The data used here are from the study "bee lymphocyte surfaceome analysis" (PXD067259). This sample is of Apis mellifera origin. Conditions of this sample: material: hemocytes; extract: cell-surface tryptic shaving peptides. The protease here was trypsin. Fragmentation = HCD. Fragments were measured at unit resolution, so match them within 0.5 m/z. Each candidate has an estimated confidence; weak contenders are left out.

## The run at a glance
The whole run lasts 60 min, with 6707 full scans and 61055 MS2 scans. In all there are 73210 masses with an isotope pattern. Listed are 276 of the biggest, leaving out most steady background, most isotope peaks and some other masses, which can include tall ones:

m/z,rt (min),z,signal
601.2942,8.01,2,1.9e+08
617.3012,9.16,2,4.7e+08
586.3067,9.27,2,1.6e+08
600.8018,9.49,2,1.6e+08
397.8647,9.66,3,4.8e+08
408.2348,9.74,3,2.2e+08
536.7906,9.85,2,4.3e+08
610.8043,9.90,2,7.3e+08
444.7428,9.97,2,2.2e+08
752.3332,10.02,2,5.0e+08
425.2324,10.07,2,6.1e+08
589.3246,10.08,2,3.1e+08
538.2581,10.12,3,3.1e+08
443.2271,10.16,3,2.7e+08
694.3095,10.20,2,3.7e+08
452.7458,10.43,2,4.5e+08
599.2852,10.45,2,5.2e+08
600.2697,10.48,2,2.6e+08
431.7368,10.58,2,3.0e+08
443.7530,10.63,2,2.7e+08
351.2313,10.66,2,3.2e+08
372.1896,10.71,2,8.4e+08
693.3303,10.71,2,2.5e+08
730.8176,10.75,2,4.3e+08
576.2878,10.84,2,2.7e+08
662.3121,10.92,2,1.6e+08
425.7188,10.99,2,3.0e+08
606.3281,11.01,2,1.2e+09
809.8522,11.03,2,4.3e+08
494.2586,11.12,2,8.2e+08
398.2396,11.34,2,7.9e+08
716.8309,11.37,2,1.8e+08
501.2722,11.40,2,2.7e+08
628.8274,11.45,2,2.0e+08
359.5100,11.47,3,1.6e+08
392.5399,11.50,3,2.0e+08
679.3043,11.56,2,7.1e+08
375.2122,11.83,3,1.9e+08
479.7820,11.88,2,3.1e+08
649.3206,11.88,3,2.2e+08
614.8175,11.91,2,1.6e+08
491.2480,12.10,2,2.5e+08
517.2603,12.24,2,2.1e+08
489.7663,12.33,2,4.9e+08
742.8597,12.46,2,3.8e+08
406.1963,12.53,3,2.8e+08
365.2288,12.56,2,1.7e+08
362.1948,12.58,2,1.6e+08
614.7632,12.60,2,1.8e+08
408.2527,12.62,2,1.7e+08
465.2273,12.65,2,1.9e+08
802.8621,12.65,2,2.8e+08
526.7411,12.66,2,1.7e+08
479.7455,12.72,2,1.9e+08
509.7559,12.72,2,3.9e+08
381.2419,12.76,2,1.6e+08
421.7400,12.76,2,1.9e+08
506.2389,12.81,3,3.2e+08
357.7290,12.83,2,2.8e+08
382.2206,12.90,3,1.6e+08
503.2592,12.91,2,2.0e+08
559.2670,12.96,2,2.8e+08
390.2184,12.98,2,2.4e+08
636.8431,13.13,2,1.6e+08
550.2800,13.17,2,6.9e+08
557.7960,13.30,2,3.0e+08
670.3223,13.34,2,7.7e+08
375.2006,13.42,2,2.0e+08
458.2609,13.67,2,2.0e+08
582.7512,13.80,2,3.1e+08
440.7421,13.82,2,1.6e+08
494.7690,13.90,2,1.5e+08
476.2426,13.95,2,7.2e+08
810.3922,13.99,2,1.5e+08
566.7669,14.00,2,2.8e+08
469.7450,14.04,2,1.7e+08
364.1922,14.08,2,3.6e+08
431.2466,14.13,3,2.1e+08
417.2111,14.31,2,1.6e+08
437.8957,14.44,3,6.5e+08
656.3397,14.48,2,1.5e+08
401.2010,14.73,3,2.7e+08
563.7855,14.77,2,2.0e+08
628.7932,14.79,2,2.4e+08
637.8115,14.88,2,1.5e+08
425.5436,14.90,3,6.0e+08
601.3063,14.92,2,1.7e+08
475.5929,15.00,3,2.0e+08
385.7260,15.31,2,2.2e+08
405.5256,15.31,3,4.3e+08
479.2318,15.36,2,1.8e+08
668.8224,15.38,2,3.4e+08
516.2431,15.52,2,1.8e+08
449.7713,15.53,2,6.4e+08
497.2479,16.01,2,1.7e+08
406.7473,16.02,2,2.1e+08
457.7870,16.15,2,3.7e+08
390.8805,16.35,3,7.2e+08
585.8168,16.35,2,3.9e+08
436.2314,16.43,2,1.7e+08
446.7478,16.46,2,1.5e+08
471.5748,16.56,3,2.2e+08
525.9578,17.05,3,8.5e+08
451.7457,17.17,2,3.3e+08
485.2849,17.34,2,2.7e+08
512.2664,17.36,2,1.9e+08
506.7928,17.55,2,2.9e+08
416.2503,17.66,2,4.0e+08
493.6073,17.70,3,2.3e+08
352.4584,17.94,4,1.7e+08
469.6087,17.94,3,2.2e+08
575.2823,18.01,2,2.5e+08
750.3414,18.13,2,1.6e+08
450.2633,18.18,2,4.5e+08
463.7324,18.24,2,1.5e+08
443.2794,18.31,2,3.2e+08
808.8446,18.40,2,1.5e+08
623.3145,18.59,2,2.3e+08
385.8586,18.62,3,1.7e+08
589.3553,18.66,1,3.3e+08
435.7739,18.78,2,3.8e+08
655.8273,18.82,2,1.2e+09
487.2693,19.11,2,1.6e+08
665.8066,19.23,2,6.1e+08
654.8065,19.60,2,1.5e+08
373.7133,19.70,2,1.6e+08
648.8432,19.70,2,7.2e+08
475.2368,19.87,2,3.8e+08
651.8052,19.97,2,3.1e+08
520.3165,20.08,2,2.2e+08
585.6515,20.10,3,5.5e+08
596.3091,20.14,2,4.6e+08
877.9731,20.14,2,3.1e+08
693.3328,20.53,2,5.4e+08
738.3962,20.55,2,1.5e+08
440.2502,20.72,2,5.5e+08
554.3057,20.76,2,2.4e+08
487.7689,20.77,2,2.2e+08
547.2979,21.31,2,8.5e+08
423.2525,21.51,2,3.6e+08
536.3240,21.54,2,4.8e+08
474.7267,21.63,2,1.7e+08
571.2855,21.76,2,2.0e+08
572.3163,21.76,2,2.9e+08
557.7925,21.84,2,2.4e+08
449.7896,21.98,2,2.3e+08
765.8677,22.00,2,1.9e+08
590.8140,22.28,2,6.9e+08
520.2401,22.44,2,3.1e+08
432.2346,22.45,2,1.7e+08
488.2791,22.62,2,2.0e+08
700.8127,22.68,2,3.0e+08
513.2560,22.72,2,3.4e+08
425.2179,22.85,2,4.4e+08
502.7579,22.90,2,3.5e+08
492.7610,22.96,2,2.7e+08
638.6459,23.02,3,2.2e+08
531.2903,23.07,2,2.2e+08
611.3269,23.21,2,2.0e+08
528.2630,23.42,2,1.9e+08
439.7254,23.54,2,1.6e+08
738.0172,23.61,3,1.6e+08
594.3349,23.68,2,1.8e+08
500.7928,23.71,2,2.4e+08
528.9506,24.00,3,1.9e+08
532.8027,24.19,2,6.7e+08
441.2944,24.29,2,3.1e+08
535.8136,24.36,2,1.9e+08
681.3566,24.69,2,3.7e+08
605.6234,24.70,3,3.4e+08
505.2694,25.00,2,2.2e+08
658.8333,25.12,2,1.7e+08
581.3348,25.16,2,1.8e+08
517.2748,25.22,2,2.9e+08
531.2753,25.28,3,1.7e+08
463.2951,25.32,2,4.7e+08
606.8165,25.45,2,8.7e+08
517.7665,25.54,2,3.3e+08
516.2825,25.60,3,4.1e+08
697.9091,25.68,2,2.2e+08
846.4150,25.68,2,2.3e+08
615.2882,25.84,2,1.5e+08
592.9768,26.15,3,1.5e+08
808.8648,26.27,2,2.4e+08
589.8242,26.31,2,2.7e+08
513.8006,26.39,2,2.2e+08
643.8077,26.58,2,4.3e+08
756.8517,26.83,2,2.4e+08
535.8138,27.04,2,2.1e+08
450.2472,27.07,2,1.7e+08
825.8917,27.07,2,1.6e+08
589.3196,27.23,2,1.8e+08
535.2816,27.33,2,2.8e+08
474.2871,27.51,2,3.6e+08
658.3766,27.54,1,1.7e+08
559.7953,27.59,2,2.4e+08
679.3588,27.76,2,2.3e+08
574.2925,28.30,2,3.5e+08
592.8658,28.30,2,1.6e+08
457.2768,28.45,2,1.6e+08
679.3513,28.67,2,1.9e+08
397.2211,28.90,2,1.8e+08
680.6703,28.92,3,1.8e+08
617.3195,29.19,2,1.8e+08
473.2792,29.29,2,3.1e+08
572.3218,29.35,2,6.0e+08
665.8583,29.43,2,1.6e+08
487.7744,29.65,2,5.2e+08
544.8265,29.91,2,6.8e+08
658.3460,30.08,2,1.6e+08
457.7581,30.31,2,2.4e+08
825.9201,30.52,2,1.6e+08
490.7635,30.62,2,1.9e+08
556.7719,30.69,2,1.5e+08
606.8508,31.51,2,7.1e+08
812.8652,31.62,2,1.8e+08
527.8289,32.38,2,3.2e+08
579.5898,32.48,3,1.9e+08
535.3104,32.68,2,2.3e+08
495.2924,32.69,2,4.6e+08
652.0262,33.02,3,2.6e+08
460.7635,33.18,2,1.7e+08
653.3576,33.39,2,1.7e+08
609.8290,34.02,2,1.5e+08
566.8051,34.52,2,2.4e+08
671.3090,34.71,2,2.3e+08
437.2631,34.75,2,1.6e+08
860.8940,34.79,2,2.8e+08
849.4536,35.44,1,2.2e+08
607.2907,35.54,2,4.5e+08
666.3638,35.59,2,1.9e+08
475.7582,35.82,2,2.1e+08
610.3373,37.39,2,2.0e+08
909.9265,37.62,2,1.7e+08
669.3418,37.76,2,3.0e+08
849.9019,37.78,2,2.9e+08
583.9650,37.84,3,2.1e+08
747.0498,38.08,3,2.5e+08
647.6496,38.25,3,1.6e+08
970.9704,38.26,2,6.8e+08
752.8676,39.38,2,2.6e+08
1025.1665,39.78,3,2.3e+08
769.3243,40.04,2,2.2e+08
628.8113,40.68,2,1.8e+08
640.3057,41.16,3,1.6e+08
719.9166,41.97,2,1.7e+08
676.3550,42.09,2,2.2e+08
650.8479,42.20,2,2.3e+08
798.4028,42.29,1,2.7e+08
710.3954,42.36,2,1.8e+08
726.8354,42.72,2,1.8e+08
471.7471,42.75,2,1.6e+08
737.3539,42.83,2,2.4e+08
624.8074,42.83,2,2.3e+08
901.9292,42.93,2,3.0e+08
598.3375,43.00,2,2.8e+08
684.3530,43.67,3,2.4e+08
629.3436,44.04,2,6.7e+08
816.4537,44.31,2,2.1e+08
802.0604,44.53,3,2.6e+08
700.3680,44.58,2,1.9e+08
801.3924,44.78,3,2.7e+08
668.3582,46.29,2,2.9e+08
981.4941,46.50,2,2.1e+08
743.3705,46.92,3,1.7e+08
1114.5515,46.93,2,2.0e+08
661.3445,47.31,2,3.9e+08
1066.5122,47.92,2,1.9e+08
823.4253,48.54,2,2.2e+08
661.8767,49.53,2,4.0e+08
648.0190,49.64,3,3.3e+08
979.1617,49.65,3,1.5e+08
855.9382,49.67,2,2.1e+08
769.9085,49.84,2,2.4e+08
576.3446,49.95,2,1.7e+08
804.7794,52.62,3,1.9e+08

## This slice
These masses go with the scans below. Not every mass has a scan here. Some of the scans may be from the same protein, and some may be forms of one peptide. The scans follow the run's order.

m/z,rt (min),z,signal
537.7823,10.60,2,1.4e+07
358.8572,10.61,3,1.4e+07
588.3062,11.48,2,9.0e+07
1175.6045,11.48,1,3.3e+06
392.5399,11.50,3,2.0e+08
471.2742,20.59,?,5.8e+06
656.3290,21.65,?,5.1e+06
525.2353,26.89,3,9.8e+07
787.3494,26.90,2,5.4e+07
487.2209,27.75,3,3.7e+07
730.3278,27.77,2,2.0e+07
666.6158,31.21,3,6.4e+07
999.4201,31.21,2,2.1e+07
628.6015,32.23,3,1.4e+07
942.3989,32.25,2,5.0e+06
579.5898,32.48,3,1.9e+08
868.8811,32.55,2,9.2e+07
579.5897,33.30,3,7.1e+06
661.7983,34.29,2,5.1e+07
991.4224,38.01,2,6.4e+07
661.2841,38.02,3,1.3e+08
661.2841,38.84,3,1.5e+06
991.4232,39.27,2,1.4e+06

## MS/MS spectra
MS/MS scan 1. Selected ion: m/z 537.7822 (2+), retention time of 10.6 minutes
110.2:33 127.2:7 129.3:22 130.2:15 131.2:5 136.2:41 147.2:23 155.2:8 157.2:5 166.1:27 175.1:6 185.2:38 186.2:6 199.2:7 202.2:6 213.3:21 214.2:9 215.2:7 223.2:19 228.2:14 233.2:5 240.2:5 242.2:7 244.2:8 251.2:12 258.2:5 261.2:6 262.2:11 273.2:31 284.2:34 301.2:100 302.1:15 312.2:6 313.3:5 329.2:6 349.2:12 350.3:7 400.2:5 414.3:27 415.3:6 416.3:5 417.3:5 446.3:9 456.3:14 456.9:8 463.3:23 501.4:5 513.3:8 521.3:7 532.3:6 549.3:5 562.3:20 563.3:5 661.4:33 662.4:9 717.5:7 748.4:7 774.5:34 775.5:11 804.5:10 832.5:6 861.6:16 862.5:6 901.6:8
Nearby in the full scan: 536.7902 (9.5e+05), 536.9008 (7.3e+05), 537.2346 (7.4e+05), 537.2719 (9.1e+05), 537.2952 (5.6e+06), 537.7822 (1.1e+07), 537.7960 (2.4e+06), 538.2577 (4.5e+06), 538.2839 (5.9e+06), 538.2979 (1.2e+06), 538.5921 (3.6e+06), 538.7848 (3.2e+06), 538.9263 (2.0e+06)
Call: YHIVVNSDK, probability 99%
Source protein: Hexamerin 70b (Hex70b, Q6J4Q1)
Peak identities:
H immonium	110.2
y1-H2O	129.3
y1	147.2
y4-H2O(2+)	223.2
y2-H2O	244.2
y2	262.2
a2	273.2
b2	301.2
y3	349.2
b3	414.3
b3 M+1	415.3
y4-NH3	446.3
y4	463.3
b4	513.3
y5	562.3
y5 M+1	563.3
y6	661.4
y6 M+1	662.4
y7	774.5
y7 M+1	775.5

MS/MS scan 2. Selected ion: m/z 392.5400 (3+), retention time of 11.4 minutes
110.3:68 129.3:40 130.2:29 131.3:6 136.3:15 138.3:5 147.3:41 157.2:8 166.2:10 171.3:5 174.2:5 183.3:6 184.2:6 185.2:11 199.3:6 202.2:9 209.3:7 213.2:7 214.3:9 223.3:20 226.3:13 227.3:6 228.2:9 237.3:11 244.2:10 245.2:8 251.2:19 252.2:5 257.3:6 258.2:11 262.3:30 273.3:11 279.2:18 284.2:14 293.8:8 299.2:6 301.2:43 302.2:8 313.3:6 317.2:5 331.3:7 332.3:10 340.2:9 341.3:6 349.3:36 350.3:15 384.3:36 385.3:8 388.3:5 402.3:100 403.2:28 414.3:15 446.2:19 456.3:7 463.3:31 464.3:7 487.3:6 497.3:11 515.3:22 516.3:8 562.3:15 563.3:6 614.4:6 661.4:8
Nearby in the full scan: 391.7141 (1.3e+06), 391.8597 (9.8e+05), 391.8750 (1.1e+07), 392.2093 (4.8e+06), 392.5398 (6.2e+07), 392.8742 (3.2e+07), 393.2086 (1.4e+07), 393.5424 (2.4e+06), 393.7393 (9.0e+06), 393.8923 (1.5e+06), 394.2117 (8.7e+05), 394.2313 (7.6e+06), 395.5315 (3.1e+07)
Relative to scan 1, this peptide measures about 101.05 Da heavier. The peaks in common include that scan's y1, y2, y3, y4, y5 and y6. Shifted by that mass: that scan's b2 to 402.3 (b3 here), b4 to 614.4 (b5 here).
Call: TYHIVVNSDK, probability 99%
Source protein: Hexamerin 70b (Hex70b, Q6J4Q1)
Peak identities:
H immonium	110.3
y1-H2O	129.3
Y immonium	136.3
y1	147.3
a2	237.3
y2-H2O	244.2
b4(2+)	258.2
y2	262.3
y3	349.3
b3-H2O	384.3
b3-H2O M+1	385.3
b3	402.3
b3 M+1	403.2
b7(2+)	414.3
y4-NH3	446.2
y8(2+)	456.3
y4	463.3
y4 M+1	464.3
b4 or b9(2+)	515.3
y5	562.3
y5 M+1	563.3
b5	614.4
y6	661.4

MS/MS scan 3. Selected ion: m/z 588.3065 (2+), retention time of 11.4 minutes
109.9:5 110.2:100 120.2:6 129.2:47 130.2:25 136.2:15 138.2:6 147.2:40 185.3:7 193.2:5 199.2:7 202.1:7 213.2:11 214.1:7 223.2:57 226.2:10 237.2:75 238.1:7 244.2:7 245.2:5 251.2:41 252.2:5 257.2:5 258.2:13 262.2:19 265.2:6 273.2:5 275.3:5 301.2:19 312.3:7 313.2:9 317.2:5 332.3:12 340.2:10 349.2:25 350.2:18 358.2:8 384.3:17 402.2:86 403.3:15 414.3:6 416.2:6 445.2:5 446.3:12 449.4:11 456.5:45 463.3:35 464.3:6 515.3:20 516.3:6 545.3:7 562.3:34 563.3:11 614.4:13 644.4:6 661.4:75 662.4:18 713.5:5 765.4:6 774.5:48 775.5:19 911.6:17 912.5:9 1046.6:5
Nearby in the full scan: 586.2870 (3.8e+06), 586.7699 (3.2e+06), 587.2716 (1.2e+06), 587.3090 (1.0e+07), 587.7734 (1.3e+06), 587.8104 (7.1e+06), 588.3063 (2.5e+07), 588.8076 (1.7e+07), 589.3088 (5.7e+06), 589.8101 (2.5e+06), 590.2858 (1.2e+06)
The same neutral mass as scan 2, in a different charge state and at about the same time. The peaks in common include that scan's b7(2+), y1, y2, y3, y4, y5, y6 and y8(2+).
Call: TYHIVVNSDK, probability 99%
Source protein: Hexamerin 70b (Hex70b, Q6J4Q1)
Peak identities:
H immonium	110.2
y1-H2O	129.2
Y immonium	136.2
y1	147.2
a2	237.2
y2-H2O	244.2
y2	262.2
b2	265.2
y3-NH3	332.3
y3	349.2
b3-H2O	384.3
b3	402.2
b3 M+1	403.3
b7(2+)	414.3
y4-H2O	445.2
y4-NH3	446.3
y8(2+)	456.5
y4	463.3
y4 M+1	464.3
b4	515.3
b4 M+1	516.3
y5-NH3	545.3
y5	562.3
y5 M+1	563.3
b5	614.4
y6-NH3	644.4
y6	661.4
y6 M+1	662.4
b6	713.5
y7	774.5
y7 M+1	775.5
y8	911.6
y8 M+1	912.5

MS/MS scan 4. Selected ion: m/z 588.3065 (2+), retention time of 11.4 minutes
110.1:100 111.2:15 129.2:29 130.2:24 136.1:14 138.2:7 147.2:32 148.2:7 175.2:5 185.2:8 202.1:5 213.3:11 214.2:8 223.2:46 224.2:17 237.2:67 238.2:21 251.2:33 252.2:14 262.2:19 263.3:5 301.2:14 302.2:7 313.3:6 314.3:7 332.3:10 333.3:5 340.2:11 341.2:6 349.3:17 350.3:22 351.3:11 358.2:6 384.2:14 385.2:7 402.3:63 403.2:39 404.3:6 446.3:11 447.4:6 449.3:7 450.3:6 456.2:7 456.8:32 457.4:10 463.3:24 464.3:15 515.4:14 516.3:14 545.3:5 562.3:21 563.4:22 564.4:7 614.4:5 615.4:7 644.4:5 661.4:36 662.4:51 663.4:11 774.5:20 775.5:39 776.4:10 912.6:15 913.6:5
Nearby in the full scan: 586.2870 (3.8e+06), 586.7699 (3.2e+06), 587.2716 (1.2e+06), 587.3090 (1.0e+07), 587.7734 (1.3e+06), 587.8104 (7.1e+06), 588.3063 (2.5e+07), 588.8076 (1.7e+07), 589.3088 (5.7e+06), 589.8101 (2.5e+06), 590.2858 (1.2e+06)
The same precursor as scan 3 and at about the same time. The peaks in common include scan 3's y1, y2, y3, y4, y5, y6, y7 and y8(2+).
Call: TYHIVVNSDK, probability 99%
Source protein: Hexamerin 70b (Hex70b, Q6J4Q1)
Peak identities:
H immonium	110.1
y1-H2O	129.2
Y immonium	136.1
y1	147.2
a2	237.2
y2	262.2
y3-NH3	332.3
y3	349.3
b3-H2O	384.2
b3	402.3
y4-NH3	446.3
y8(2+)	456.2
y4	463.3
b4	515.4
y5-NH3	545.3
y5	562.3
b5	614.4
y6-NH3	644.4
y6	661.4
y7	774.5

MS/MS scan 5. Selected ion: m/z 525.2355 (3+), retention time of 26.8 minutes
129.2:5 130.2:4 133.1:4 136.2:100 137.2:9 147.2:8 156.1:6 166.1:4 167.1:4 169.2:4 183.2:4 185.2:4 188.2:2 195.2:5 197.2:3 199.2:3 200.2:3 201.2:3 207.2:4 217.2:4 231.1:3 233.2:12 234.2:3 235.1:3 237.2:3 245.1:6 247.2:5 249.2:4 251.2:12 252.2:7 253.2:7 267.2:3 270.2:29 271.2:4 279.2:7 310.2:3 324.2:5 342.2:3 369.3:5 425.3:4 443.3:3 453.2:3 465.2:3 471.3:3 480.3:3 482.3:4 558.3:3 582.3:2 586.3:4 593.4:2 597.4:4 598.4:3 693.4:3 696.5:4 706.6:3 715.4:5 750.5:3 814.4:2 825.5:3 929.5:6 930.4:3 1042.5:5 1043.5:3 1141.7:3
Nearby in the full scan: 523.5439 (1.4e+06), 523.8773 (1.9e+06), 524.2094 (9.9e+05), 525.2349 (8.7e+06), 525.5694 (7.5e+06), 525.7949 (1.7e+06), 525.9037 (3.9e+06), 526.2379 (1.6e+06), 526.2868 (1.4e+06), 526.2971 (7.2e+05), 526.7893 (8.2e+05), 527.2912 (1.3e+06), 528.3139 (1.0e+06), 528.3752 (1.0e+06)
Call: YDEFGHEVDLVHN, probability 99%
Source protein: Hexamerin 70b (Hex70b, Q6J4Q1)
Peak identities:
y1	133.1
Y immonium	136.2
a2	251.2
y2-NH3	253.2
y2	270.2
b2	279.2
y3	369.3
y4	482.3
y5	597.4
y6	696.5
y7	825.5

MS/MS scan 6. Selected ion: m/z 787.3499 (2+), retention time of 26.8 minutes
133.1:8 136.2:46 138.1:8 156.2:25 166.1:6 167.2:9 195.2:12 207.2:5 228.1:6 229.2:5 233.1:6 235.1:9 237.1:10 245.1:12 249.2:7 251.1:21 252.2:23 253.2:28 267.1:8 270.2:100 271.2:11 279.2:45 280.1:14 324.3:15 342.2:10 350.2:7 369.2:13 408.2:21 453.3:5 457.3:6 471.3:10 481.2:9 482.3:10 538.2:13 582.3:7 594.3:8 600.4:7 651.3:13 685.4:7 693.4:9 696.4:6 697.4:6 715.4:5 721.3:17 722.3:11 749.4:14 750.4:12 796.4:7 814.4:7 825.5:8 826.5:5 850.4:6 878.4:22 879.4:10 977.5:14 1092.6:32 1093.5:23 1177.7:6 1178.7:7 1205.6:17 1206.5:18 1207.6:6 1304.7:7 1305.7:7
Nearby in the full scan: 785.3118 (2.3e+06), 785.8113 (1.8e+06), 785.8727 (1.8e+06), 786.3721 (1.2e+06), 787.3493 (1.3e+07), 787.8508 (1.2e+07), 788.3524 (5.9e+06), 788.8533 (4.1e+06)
The same neutral mass as scan 5, at another charge and at about the same time. Recurring here: that scan's b2, y1, y2, y3, y4, y6 and y7.
Call: YDEFGHEVDLVHN, probability 99%
Source protein: Hexamerin 70b (Hex70b, Q6J4Q1)
Peak identities:
y1	133.1
a2	251.1
y2-H2O	252.2
y2-NH3	253.2
y2	270.2
b2	279.2
y3	369.2
b3	408.2
y4	482.3
b5-H2O	594.3
y6	696.4
b12(2+) or a6	721.3
b6	749.4
y7	825.5
a7	850.4
b7	878.4
b7 M+1	879.4
b8	977.5
b9	1092.6
b9 M+1	1093.5
a10	1177.7
b10	1205.6
b11	1304.7

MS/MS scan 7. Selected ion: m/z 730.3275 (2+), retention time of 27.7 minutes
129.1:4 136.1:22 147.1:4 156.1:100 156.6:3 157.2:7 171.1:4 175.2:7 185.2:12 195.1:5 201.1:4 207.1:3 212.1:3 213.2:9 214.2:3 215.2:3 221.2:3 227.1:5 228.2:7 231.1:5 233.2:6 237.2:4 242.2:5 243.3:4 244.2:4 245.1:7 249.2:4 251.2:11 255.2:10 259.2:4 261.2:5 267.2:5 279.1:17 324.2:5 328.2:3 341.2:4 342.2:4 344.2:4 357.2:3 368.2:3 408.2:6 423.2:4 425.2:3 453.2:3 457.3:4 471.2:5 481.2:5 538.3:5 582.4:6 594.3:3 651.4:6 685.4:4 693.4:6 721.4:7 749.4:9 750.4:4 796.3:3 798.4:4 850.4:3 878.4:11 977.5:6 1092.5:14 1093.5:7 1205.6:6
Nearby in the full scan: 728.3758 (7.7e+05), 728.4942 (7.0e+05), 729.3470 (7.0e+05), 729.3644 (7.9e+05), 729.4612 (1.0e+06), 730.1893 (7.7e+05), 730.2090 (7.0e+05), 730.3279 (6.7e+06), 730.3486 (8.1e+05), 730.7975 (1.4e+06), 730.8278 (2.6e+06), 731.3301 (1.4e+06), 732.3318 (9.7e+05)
Relative to scan 5, the neutral mass is about 114.04 Da lighter. Shared peaks include scan 5's b2. Shifted by that mass: that scan's y2 to 156.1 (y1 here), y3 to 255.2 (y2 here), y4 to 368.2 (y3 here), y6 to 582.4 (y5 here).
Call: YDEFGHEVDLVH, probability 99%
Source protein: Hexamerin 70b (Hex70b, Q6J4Q1)
Peak identities:
y1	156.1
y2-H2O	237.2
a2	251.2
y2	255.2
b2-H2O	261.2
b2	279.1
y3	368.2
b3	408.2
y5	582.4
b5-H2O	594.3
y6-H2O	693.4
b6	749.4
b6 M+1	750.4
a7	850.4
b7	878.4
b8	977.5
b9	1092.5
b9 M+1	1093.5
b10	1205.6

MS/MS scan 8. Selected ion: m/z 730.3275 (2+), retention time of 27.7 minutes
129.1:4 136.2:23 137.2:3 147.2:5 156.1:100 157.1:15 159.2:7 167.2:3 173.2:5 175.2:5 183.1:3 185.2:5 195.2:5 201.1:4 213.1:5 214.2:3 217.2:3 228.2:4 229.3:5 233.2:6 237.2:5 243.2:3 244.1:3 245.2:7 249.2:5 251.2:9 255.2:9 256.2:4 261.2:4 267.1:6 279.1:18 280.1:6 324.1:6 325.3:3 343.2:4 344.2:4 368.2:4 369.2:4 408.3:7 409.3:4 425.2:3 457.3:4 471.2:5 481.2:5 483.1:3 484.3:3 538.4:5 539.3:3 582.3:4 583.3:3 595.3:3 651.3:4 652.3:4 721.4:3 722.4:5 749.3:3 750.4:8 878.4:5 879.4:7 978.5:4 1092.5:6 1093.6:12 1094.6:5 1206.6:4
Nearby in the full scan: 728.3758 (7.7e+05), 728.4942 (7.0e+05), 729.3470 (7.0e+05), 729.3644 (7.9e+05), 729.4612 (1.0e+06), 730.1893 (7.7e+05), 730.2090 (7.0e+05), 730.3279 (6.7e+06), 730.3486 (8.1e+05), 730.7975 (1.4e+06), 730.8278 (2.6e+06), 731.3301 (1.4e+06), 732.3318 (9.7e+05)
Same precursor as scan 7 and at about the same time. The peaks in common include that scan's b3, b6, b7, b9, y1, y2, y3 and y5.
Call: YDEFGHEVDLVH, probability 99%
Source protein: Hexamerin 70b (Hex70b, Q6J4Q1)
Peak identities:
y1	156.1
y2-H2O	237.2
a2	251.2
y2	255.2
b2-H2O	261.2
b2	279.1
y3	368.2
b3	408.3
y5	582.3
b6	749.3
b7	878.4
b9	1092.5

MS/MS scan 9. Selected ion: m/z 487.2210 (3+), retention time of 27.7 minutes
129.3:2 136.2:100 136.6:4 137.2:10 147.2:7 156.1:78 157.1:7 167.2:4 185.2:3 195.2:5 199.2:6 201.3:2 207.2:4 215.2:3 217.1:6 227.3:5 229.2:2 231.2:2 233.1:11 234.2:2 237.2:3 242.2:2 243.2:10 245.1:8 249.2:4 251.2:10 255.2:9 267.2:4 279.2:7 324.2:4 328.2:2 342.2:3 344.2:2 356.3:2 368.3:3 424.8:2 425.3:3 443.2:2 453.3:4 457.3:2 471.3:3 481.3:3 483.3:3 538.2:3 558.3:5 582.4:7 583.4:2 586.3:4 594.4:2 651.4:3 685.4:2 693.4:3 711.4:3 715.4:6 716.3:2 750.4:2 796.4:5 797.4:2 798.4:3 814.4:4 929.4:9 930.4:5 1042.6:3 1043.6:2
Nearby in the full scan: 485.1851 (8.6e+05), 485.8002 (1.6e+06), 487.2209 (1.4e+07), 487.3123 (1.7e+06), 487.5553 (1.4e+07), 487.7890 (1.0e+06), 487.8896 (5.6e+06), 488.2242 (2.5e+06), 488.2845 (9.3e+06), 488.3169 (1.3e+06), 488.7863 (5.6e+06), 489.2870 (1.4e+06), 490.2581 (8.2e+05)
The same neutral mass as scan 7, in a different charge state and at about the same time. Recurring here: that scan's b2, y1, y2, y3 and y5.
Call: YDEFGHEVDLVH, probability 99%
Source protein: Hexamerin 70b (Hex70b, Q6J4Q1)
Peak identities:
Y immonium	136.2
y1	156.1
y4-H2O(2+)	233.1
y2-H2O	237.2
a2	251.2
y2	255.2
b2	279.2
y6(2+)	356.3
y3	368.3
y7(2+)	424.8
y8(2+)	453.3
y4	483.3
y5	582.4
y5 M+1	583.4
y6	711.4

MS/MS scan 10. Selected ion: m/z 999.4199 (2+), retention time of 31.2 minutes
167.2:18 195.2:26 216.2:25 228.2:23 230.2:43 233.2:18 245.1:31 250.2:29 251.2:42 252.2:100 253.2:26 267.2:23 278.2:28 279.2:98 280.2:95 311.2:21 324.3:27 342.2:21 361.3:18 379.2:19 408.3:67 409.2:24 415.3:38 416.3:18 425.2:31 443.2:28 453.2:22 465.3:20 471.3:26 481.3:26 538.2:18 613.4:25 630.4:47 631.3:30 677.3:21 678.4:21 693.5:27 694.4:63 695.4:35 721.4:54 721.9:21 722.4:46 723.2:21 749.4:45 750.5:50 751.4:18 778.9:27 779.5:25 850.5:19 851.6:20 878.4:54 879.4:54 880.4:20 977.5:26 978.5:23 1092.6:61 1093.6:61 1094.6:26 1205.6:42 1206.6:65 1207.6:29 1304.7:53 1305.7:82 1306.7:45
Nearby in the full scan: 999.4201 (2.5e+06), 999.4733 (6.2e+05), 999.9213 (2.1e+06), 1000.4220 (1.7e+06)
Compared with scan 6, the neutral mass is about 424.14 Da heavier. Shared peaks include that scan's b2, b3, b6, b7, b8, b9, b10 and b11. Moved by the same mass: scan 6's y2 to 694.4 (y5 here).
Call: YDEFGHEVDLVHNYM(+15.99)N, probability 99%
Source protein: Hexamerin 70b (Hex70b, Q6J4Q1)
Peak identities:
a2	251.2
b2	279.2
b3	408.3
b3 M+1	409.2
y3-H2O	425.2
y3	443.2
y5-NH3	677.3
y5	694.4
y5 M+1	695.4
a6 or b12(2+)	721.4
b6	749.4
a7	850.5
b7	878.4
b8	977.5
b9	1092.6
b10	1205.6
b11	1304.7

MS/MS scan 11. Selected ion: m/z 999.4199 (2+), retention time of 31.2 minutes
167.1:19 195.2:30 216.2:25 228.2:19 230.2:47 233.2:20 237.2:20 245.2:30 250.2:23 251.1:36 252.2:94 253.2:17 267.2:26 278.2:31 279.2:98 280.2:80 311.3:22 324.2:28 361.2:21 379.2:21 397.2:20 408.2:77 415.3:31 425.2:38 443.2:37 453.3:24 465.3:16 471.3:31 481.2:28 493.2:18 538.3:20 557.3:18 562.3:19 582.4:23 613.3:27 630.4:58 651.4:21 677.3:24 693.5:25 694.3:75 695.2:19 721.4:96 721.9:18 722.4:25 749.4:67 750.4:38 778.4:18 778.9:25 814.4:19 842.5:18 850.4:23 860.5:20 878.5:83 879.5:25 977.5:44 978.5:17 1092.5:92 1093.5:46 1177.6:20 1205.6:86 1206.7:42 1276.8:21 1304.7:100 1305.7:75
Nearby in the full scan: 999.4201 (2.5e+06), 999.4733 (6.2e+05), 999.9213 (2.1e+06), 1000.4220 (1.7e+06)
Same precursor as scan 10 and at about the same time. Shared peaks include that scan's b6, b7, b8, b9, b10, b11, y3 and y5.
Call: YDEFGHEVDLVHNYM(+15.99)N, probability 99%
Source protein: Hexamerin 70b (Hex70b, Q6J4Q1)
Peak identities:
a2	251.1
b2	279.2
y2	280.2
b3	408.2
y3-H2O	425.2
y3	443.2
y4	557.3
y5-NH3	677.3
y5	694.3
y5 M+1	695.2
a6 or b12(2+)	721.4
b6	749.4
b6 M+1	750.4
a7	850.4
b7-H2O or y14(2+)	860.5
b7	878.5
b7 M+1	879.5
b8	977.5
b8 M+1	978.5
b9	1092.5
b9 M+1	1093.5
a10	1177.6
b10	1205.6
b10 M+1	1206.7
b11	1304.7
b11 M+1	1305.7

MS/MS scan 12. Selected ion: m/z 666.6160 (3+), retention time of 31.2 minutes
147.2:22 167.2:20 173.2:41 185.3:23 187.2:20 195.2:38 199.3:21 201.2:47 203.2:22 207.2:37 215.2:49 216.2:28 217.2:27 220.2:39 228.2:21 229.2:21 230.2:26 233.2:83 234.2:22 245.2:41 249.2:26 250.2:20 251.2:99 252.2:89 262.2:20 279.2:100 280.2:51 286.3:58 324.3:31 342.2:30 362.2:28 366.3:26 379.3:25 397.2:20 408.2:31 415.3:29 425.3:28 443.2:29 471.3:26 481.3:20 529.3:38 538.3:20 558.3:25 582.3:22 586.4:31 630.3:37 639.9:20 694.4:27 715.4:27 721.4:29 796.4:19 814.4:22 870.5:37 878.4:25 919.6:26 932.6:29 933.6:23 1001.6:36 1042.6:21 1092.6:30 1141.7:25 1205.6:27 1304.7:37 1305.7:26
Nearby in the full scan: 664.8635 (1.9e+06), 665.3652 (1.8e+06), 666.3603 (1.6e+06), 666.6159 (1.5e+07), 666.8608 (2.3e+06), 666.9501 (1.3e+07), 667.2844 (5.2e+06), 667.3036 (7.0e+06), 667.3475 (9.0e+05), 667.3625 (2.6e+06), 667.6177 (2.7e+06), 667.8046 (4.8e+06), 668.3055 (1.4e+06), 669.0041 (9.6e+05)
The same neutral mass as scan 10, at another charge and at about the same time. Recurring here: that scan's b2, b3, b7, b9, b10, b11, y3 and y5.
Call: YDEFGHEVDLVHNYM(+15.99)N, probability 99%
Source protein: Hexamerin 70b (Hex70b, Q6J4Q1)
Peak identities:
a2	251.2
y2-H2O or b2-NH3	262.2
b2	279.2
y2	280.2
y6(2+)	397.2
b3	408.2
y3-H2O	425.3
y3	443.2
y5	694.4
b12(2+) or a6	721.4
b7	878.4
b9	1092.6
b10	1205.6
b11	1304.7
b11 M+1	1305.7

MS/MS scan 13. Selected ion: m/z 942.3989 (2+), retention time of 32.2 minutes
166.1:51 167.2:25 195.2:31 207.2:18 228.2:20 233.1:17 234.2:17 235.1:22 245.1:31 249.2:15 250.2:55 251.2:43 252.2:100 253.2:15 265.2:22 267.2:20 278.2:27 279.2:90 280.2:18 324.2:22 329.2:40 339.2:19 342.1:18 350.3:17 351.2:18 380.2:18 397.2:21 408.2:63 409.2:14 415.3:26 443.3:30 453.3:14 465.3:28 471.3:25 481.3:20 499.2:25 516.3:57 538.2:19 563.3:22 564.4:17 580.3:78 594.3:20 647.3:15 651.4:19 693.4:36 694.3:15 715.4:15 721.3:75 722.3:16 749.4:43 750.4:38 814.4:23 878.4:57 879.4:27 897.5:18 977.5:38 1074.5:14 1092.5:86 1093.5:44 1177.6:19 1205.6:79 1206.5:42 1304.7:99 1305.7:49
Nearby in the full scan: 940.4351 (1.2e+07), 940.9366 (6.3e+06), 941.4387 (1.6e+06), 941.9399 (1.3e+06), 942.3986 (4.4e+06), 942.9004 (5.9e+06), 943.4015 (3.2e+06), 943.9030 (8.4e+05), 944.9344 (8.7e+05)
Compared with scan 10, this peptide measures about 114.04 Da lighter. Recurring here: that scan's b2, b3, b6, b7, b8, b9, b10 and b11. Moved by the same mass: scan 10's y3 to 329.2 (y2 here), y5 to 580.3 (y4 here).
Call: YDEFGHEVDLVHNYM(+15.99), probability 99%
Source protein: Hexamerin 70b (Hex70b, Q6J4Q1)
Peak identities:
y1	166.1
b2	279.2
y2	329.2
a3	380.2
b3	408.2
b3 M+1	409.2
y3	443.3
y4-NH3	563.3
y4	580.3
b5-H2O	594.3
b6	749.4
b7	878.4
b7 M+1	879.4
b8	977.5
b9-H2O	1074.5
b9	1092.5
b9 M+1	1093.5
a10	1177.6
b10	1205.6
b10 M+1	1206.5
b11	1304.7
b11 M+1	1305.7

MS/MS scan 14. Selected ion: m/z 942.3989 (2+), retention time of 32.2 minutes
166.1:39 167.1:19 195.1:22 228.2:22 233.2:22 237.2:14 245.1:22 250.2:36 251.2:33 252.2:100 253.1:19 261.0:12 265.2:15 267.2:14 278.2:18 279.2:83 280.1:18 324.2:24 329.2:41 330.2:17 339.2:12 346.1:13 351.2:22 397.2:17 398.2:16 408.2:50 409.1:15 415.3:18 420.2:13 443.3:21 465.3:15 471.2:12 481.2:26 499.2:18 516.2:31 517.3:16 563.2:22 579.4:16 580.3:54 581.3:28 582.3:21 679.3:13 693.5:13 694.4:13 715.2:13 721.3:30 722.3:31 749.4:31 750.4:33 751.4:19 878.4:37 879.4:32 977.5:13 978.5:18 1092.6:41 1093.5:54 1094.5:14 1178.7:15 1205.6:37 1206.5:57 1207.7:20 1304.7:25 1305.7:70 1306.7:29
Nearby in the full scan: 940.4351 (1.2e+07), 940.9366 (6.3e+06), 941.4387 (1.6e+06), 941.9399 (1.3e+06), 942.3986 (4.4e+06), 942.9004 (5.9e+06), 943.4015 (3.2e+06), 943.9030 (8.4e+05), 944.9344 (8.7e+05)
The same precursor as scan 13 and at about the same time. The peaks in common include scan 13's b8, b9, b10, b11, y1, y2, y3 and y4.
Call: YDEFGHEVDLVHNYM(+15.99), probability 99%
Source protein: Hexamerin 70b (Hex70b, Q6J4Q1)
Peak identities:
y1	166.1
b2	279.2
y2	329.2
b3	408.2
b3 M+1	409.1
y3	443.3
y4-NH3	563.2
y4	580.3
y5	679.3
b12(2+) or a6	721.3
b6	749.4
b7	878.4
b8	977.5
b9	1092.6
b10	1205.6
b11	1304.7

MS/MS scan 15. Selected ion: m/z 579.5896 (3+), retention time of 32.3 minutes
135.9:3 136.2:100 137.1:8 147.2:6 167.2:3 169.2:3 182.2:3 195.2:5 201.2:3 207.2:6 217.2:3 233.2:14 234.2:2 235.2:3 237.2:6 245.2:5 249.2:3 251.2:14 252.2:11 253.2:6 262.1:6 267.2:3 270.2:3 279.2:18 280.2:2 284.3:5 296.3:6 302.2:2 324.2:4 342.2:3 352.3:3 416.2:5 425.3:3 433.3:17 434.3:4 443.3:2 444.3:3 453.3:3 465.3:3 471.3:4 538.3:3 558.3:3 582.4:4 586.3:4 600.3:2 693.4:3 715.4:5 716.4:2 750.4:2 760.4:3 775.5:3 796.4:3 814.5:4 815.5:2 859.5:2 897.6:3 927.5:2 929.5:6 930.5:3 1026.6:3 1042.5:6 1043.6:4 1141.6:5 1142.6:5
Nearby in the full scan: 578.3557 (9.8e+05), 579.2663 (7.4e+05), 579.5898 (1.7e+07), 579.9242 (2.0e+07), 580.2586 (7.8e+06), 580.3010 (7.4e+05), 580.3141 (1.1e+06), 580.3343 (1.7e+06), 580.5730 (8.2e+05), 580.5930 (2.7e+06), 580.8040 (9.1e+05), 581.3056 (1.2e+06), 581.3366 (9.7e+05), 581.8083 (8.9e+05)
Against scan 6, this peptide measures about 163.06 Da heavier. Shared peaks include scan 6's b2. Moved by the same mass: scan 6's y1 to 296.3 (y2 here), y2 to 433.3 (y3 here), y6 to 859.5 (y7 here).
Call: YDEFGHEVDLVHNY, probability 80%; none of these, probability 20%
Source protein: Hexamerin 70b (Hex70b, Q6J4Q1), if the peptide is right
Peak identities:
Y immonium	136.2
y1	182.2
a2	251.2
b2	279.2
y2	296.3
y3	433.3
y3 M+1	434.3
y6	760.4
y7	859.5

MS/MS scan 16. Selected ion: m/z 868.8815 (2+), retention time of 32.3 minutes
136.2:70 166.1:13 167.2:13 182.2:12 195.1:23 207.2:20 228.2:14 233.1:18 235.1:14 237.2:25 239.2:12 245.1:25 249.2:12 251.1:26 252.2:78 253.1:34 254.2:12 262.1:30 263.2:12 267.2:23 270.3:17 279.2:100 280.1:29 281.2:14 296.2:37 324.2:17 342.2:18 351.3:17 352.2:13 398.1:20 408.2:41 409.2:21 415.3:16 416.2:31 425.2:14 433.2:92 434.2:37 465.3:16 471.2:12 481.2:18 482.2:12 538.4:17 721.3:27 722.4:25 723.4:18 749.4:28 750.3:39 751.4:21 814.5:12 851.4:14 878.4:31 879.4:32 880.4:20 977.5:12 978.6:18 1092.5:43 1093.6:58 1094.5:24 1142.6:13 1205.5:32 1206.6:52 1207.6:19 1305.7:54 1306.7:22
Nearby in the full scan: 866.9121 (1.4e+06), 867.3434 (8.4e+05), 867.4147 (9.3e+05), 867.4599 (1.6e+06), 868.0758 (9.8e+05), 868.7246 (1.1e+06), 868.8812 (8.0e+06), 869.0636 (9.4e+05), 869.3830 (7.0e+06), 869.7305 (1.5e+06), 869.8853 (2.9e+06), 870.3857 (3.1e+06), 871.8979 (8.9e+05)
Against scan 6, the neutral mass is about 163.06 Da heavier. Shared peaks include scan 6's b2, b3, b6, b7, b8, b9 and b10. Moved by the same mass: that scan's y1 to 296.2 (y2 here), y2 to 433.2 (y3 here).
Call: YDEFGHEVDLVHNY, probability 99%
Source protein: Hexamerin 70b (Hex70b, Q6J4Q1)
Peak identities:
y1	182.2
a2	251.1
b2	279.2
y2	296.2
b3	408.2
y3-H2O	415.3
y3	433.2
y3 M+1	434.2
a6	721.3
b6	749.4
b7	878.4
b8	977.5
b9	1092.5
b10	1205.5

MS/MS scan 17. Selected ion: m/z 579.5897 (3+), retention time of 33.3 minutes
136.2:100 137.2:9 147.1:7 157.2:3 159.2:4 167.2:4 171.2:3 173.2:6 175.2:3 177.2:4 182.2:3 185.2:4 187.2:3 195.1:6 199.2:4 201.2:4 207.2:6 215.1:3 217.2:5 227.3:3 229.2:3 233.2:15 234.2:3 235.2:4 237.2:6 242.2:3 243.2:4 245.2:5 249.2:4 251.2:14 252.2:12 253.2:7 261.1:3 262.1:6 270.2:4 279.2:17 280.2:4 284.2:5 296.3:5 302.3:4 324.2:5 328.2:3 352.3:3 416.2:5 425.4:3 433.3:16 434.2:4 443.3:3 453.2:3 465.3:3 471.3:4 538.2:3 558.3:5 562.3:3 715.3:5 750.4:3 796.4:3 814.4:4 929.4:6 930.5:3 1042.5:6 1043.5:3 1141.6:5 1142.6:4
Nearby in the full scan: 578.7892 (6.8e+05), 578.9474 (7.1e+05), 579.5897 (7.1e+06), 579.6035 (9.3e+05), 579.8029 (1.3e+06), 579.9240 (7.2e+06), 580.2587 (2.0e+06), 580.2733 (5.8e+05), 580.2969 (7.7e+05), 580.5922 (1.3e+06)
Call: YDEFGHEVDLVHNY, probability 35%; none of these, probability 65%
Source protein: Hexamerin 70b (Hex70b, Q6J4Q1), if the peptide is right
Peak identities:
Y immonium	136.2
y1	182.2
a2	251.2
b2-H2O	261.1
b2	279.2
y2	296.3
y3	433.3
y3 M+1	434.2

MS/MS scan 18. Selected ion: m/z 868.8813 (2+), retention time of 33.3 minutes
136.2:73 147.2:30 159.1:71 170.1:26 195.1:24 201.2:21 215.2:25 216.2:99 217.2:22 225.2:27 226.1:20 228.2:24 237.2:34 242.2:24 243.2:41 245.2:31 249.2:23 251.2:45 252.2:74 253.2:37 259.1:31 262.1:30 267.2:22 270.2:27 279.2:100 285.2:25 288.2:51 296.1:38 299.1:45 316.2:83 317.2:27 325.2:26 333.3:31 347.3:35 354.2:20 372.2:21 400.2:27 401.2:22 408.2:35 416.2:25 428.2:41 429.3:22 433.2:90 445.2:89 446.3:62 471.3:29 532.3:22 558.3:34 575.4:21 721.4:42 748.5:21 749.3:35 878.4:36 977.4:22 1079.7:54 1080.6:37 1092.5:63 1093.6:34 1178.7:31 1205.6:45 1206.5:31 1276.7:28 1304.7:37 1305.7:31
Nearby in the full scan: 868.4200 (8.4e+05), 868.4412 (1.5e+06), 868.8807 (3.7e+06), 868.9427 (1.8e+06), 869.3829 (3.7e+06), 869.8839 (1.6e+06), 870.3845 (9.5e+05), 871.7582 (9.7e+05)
Same precursor as scan 16. The peaks in common include scan 16's b3, b6, b7, b8, b9, b10, y2 and y3.
Call: YDEFGHEVDLVHNY, probability 99%
Source protein: Hexamerin 70b (Hex70b, Q6J4Q1)
Peak identities:
a2	251.2
b2	279.2
y2	296.1
b3	408.2
y3-NH3	416.2
y3	433.2
y4	532.3
a6 or b12(2+)	721.4
b6	749.3
b7	878.4
b8	977.4
b9	1092.5
b9 M+1	1093.6
b10	1205.6
b10 M+1	1206.5
b11	1304.7
b11 M+1	1305.7

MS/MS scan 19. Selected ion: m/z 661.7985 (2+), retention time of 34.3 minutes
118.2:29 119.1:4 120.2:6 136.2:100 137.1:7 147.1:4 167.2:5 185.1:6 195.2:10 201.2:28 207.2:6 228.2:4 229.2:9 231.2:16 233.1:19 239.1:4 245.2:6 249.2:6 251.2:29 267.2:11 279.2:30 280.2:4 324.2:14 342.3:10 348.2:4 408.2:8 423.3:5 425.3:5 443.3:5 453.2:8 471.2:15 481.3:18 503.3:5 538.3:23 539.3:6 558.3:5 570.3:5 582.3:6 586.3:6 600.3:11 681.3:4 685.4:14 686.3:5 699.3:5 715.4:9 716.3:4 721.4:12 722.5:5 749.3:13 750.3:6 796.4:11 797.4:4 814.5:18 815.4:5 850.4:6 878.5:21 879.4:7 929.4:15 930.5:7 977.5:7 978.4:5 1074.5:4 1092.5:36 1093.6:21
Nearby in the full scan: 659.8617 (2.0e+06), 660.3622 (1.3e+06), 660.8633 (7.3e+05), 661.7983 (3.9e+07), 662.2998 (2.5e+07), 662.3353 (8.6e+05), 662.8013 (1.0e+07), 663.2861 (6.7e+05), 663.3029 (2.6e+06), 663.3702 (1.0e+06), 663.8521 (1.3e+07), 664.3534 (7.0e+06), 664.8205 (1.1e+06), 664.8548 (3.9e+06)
Compared with scan 7, the neutral mass is about 137.06 Da lighter. Shared peaks include that scan's b2, b3, b6, b7, b8 and b9. Shifted by that mass: scan 7's y2 to 118.2 (y1 here), y3 to 231.2 (y2 here).
Call: YDEFGHEVDLV, probability 99%
Source protein: Hexamerin 70b (Hex70b, Q6J4Q1)
Peak identities:
y1	118.2
F immonium	120.2
y2	231.2
a2	251.2
b2	279.2
b3	408.2
a6	721.4
b6	749.3
b6 M+1	750.3
a7	850.4
b7	878.5
b7 M+1	879.4
b8	977.5
b8 M+1	978.4
b9-H2O	1074.5
b9	1092.5
b9 M+1	1093.6

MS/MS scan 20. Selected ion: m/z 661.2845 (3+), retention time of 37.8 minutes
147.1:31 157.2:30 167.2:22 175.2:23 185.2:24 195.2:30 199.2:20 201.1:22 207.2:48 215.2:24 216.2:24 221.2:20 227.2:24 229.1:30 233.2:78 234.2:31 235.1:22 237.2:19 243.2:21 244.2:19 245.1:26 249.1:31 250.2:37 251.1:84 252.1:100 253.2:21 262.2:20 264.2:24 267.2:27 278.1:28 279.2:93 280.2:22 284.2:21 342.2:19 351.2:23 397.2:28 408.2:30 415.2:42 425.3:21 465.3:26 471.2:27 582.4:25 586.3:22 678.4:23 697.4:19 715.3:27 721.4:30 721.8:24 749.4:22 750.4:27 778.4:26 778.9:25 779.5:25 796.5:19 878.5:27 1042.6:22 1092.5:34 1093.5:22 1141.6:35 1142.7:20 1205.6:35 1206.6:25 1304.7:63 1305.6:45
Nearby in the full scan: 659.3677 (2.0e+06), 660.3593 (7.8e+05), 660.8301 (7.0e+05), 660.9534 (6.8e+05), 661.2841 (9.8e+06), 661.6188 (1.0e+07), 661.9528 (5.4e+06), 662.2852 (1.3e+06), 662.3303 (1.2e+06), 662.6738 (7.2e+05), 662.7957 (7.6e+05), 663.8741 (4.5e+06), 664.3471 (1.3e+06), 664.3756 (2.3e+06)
Relative to scan 10, this peptide measures about 15.99 Da lighter. Recurring here: that scan's b2, b3, b6, b7, b9, b10 and b11. Shifted by that mass: that scan's y5 to 678.4.
Call: YDEFGHEVDLVHNYMN, probability 99%
Source protein: Hexamerin 70b (Hex70b, Q6J4Q1)
Peak identities:
a2	251.1
y2	264.2
b2	279.2
b3	408.2
y5	678.4
b12(2+)	721.4
b6	749.4
b13(2+)	778.4
b7	878.5
b9	1092.5
b9 M+1	1093.5
b10	1205.6
b10 M+1	1206.6
b11	1304.7
b11 M+1	1305.6

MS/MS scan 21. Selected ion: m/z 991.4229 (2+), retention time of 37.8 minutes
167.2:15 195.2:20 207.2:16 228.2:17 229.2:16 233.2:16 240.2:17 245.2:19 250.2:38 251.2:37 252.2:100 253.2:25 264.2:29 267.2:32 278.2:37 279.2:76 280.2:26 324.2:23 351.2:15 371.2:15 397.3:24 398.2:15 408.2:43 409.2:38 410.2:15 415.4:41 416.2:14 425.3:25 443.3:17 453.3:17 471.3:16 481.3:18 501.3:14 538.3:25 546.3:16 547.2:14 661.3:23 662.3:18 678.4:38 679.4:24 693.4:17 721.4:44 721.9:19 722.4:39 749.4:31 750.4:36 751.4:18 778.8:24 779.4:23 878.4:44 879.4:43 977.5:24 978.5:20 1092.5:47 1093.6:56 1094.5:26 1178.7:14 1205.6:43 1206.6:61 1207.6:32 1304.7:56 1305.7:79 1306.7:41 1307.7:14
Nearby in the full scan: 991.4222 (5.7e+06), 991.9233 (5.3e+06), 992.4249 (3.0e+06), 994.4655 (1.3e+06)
The same neutral mass as scan 20, at another charge and at about the same time. The peaks in common include scan 20's b3, b6, b7, b9, b10, b11, y2 and y5.
Call: YDEFGHEVDLVHNYMN, probability 99%
Source protein: Hexamerin 70b (Hex70b, Q6J4Q1)
Peak identities:
y2	264.2
b2	279.2
b3	408.2
y5-NH3	661.3
y5	678.4
a6 or b12(2+)	721.4
b6	749.4
b7	878.4
b8	977.5
b9	1092.5
b10	1205.6
b11	1304.7

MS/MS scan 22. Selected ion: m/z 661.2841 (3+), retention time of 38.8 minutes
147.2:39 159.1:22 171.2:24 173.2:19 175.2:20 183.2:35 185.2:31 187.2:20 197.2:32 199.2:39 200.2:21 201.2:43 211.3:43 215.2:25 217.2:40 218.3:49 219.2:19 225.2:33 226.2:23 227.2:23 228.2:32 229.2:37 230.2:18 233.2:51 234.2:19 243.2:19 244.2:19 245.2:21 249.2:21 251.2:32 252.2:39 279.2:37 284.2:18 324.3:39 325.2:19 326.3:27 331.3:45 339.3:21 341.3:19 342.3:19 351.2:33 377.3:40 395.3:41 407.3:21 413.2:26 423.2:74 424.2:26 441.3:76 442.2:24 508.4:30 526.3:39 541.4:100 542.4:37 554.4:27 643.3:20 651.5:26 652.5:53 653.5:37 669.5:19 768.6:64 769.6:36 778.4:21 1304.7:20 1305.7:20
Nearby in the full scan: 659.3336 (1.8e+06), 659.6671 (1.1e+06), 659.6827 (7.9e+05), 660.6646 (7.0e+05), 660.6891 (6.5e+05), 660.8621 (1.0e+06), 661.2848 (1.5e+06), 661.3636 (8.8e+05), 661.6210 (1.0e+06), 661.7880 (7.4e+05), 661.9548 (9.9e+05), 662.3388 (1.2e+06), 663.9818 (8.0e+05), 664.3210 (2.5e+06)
Call: not identified

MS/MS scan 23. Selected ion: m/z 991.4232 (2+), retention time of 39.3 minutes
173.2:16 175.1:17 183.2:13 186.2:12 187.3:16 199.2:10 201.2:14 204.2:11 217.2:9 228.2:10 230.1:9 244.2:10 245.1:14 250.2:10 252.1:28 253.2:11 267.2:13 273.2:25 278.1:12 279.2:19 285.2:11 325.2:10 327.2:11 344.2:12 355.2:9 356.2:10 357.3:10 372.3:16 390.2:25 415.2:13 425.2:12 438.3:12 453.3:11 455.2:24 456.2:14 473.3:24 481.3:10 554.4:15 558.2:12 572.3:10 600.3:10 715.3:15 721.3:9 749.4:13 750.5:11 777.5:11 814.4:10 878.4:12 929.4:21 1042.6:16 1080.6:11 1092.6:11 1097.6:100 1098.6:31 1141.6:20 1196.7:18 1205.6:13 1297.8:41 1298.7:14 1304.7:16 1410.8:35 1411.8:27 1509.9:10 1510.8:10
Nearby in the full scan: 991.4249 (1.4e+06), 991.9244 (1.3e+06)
Same neutral mass as scan 20, in a different charge state. The peaks in common include scan 20's b2, b6, b7, b9, b10 and b11.
Call: YDEFGHEVDLVHNYMN, probability 70%; none of these, probability 30%
Source protein: Hexamerin 70b (Hex70b, Q6J4Q1), if the peptide is right
Peak identities:
b2	279.2
b3-H2O	390.2
a6 or b12(2+)	721.3
b6	749.4
y6	777.5
b7	878.4
b9	1092.6
b10	1205.6
b11	1304.7

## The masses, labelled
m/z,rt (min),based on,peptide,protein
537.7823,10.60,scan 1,YHIVVNSDK,Hex70b
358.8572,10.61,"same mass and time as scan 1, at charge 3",YHIVVNSDK,Hex70b
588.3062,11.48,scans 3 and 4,TYHIVVNSDK,Hex70b
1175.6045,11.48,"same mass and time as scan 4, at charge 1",TYHIVVNSDK,Hex70b
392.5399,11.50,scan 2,TYHIVVNSDK,Hex70b
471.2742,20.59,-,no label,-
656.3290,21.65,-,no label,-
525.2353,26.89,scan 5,YDEFGHEVDLVHN,Hex70b
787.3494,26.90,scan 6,YDEFGHEVDLVHN,Hex70b
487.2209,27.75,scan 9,YDEFGHEVDLVH,Hex70b
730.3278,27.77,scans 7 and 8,YDEFGHEVDLVH,Hex70b
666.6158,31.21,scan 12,YDEFGHEVDLVHNYM(+15.99)N,Hex70b
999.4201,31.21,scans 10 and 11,YDEFGHEVDLVHNYM(+15.99)N,Hex70b
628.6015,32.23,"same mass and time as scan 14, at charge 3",YDEFGHEVDLVHNYM(+15.99),Hex70b
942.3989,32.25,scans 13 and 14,YDEFGHEVDLVHNYM(+15.99),Hex70b
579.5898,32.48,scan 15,YDEFGHEVDLVHNY (uncertain),"Hex70b, if the peptide is right"
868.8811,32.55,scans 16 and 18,YDEFGHEVDLVHNY,Hex70b
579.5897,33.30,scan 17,YDEFGHEVDLVHNY (only a guess),"Hex70b, if the peptide is right"
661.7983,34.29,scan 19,YDEFGHEVDLV,Hex70b
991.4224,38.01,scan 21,YDEFGHEVDLVHNYMN,Hex70b
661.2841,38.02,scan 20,YDEFGHEVDLVHNYMN,Hex70b
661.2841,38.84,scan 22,no label,-
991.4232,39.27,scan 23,YDEFGHEVDLVHNYMN (uncertain),"Hex70b, if the peptide is right"

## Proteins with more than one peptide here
- Scans 1, 2, 3, 4, 5, 6, 7, 8, 9, 10, 11, 12, 13, 14, 16, 18, 19, 20 and 21: 8 peptides of Hexamerin 70b (Hex70b, Q6J4Q1). These scans cover residues 499-508 and 522-537 of its 683 residues. Scans 15, 17 and 23 may belong here too.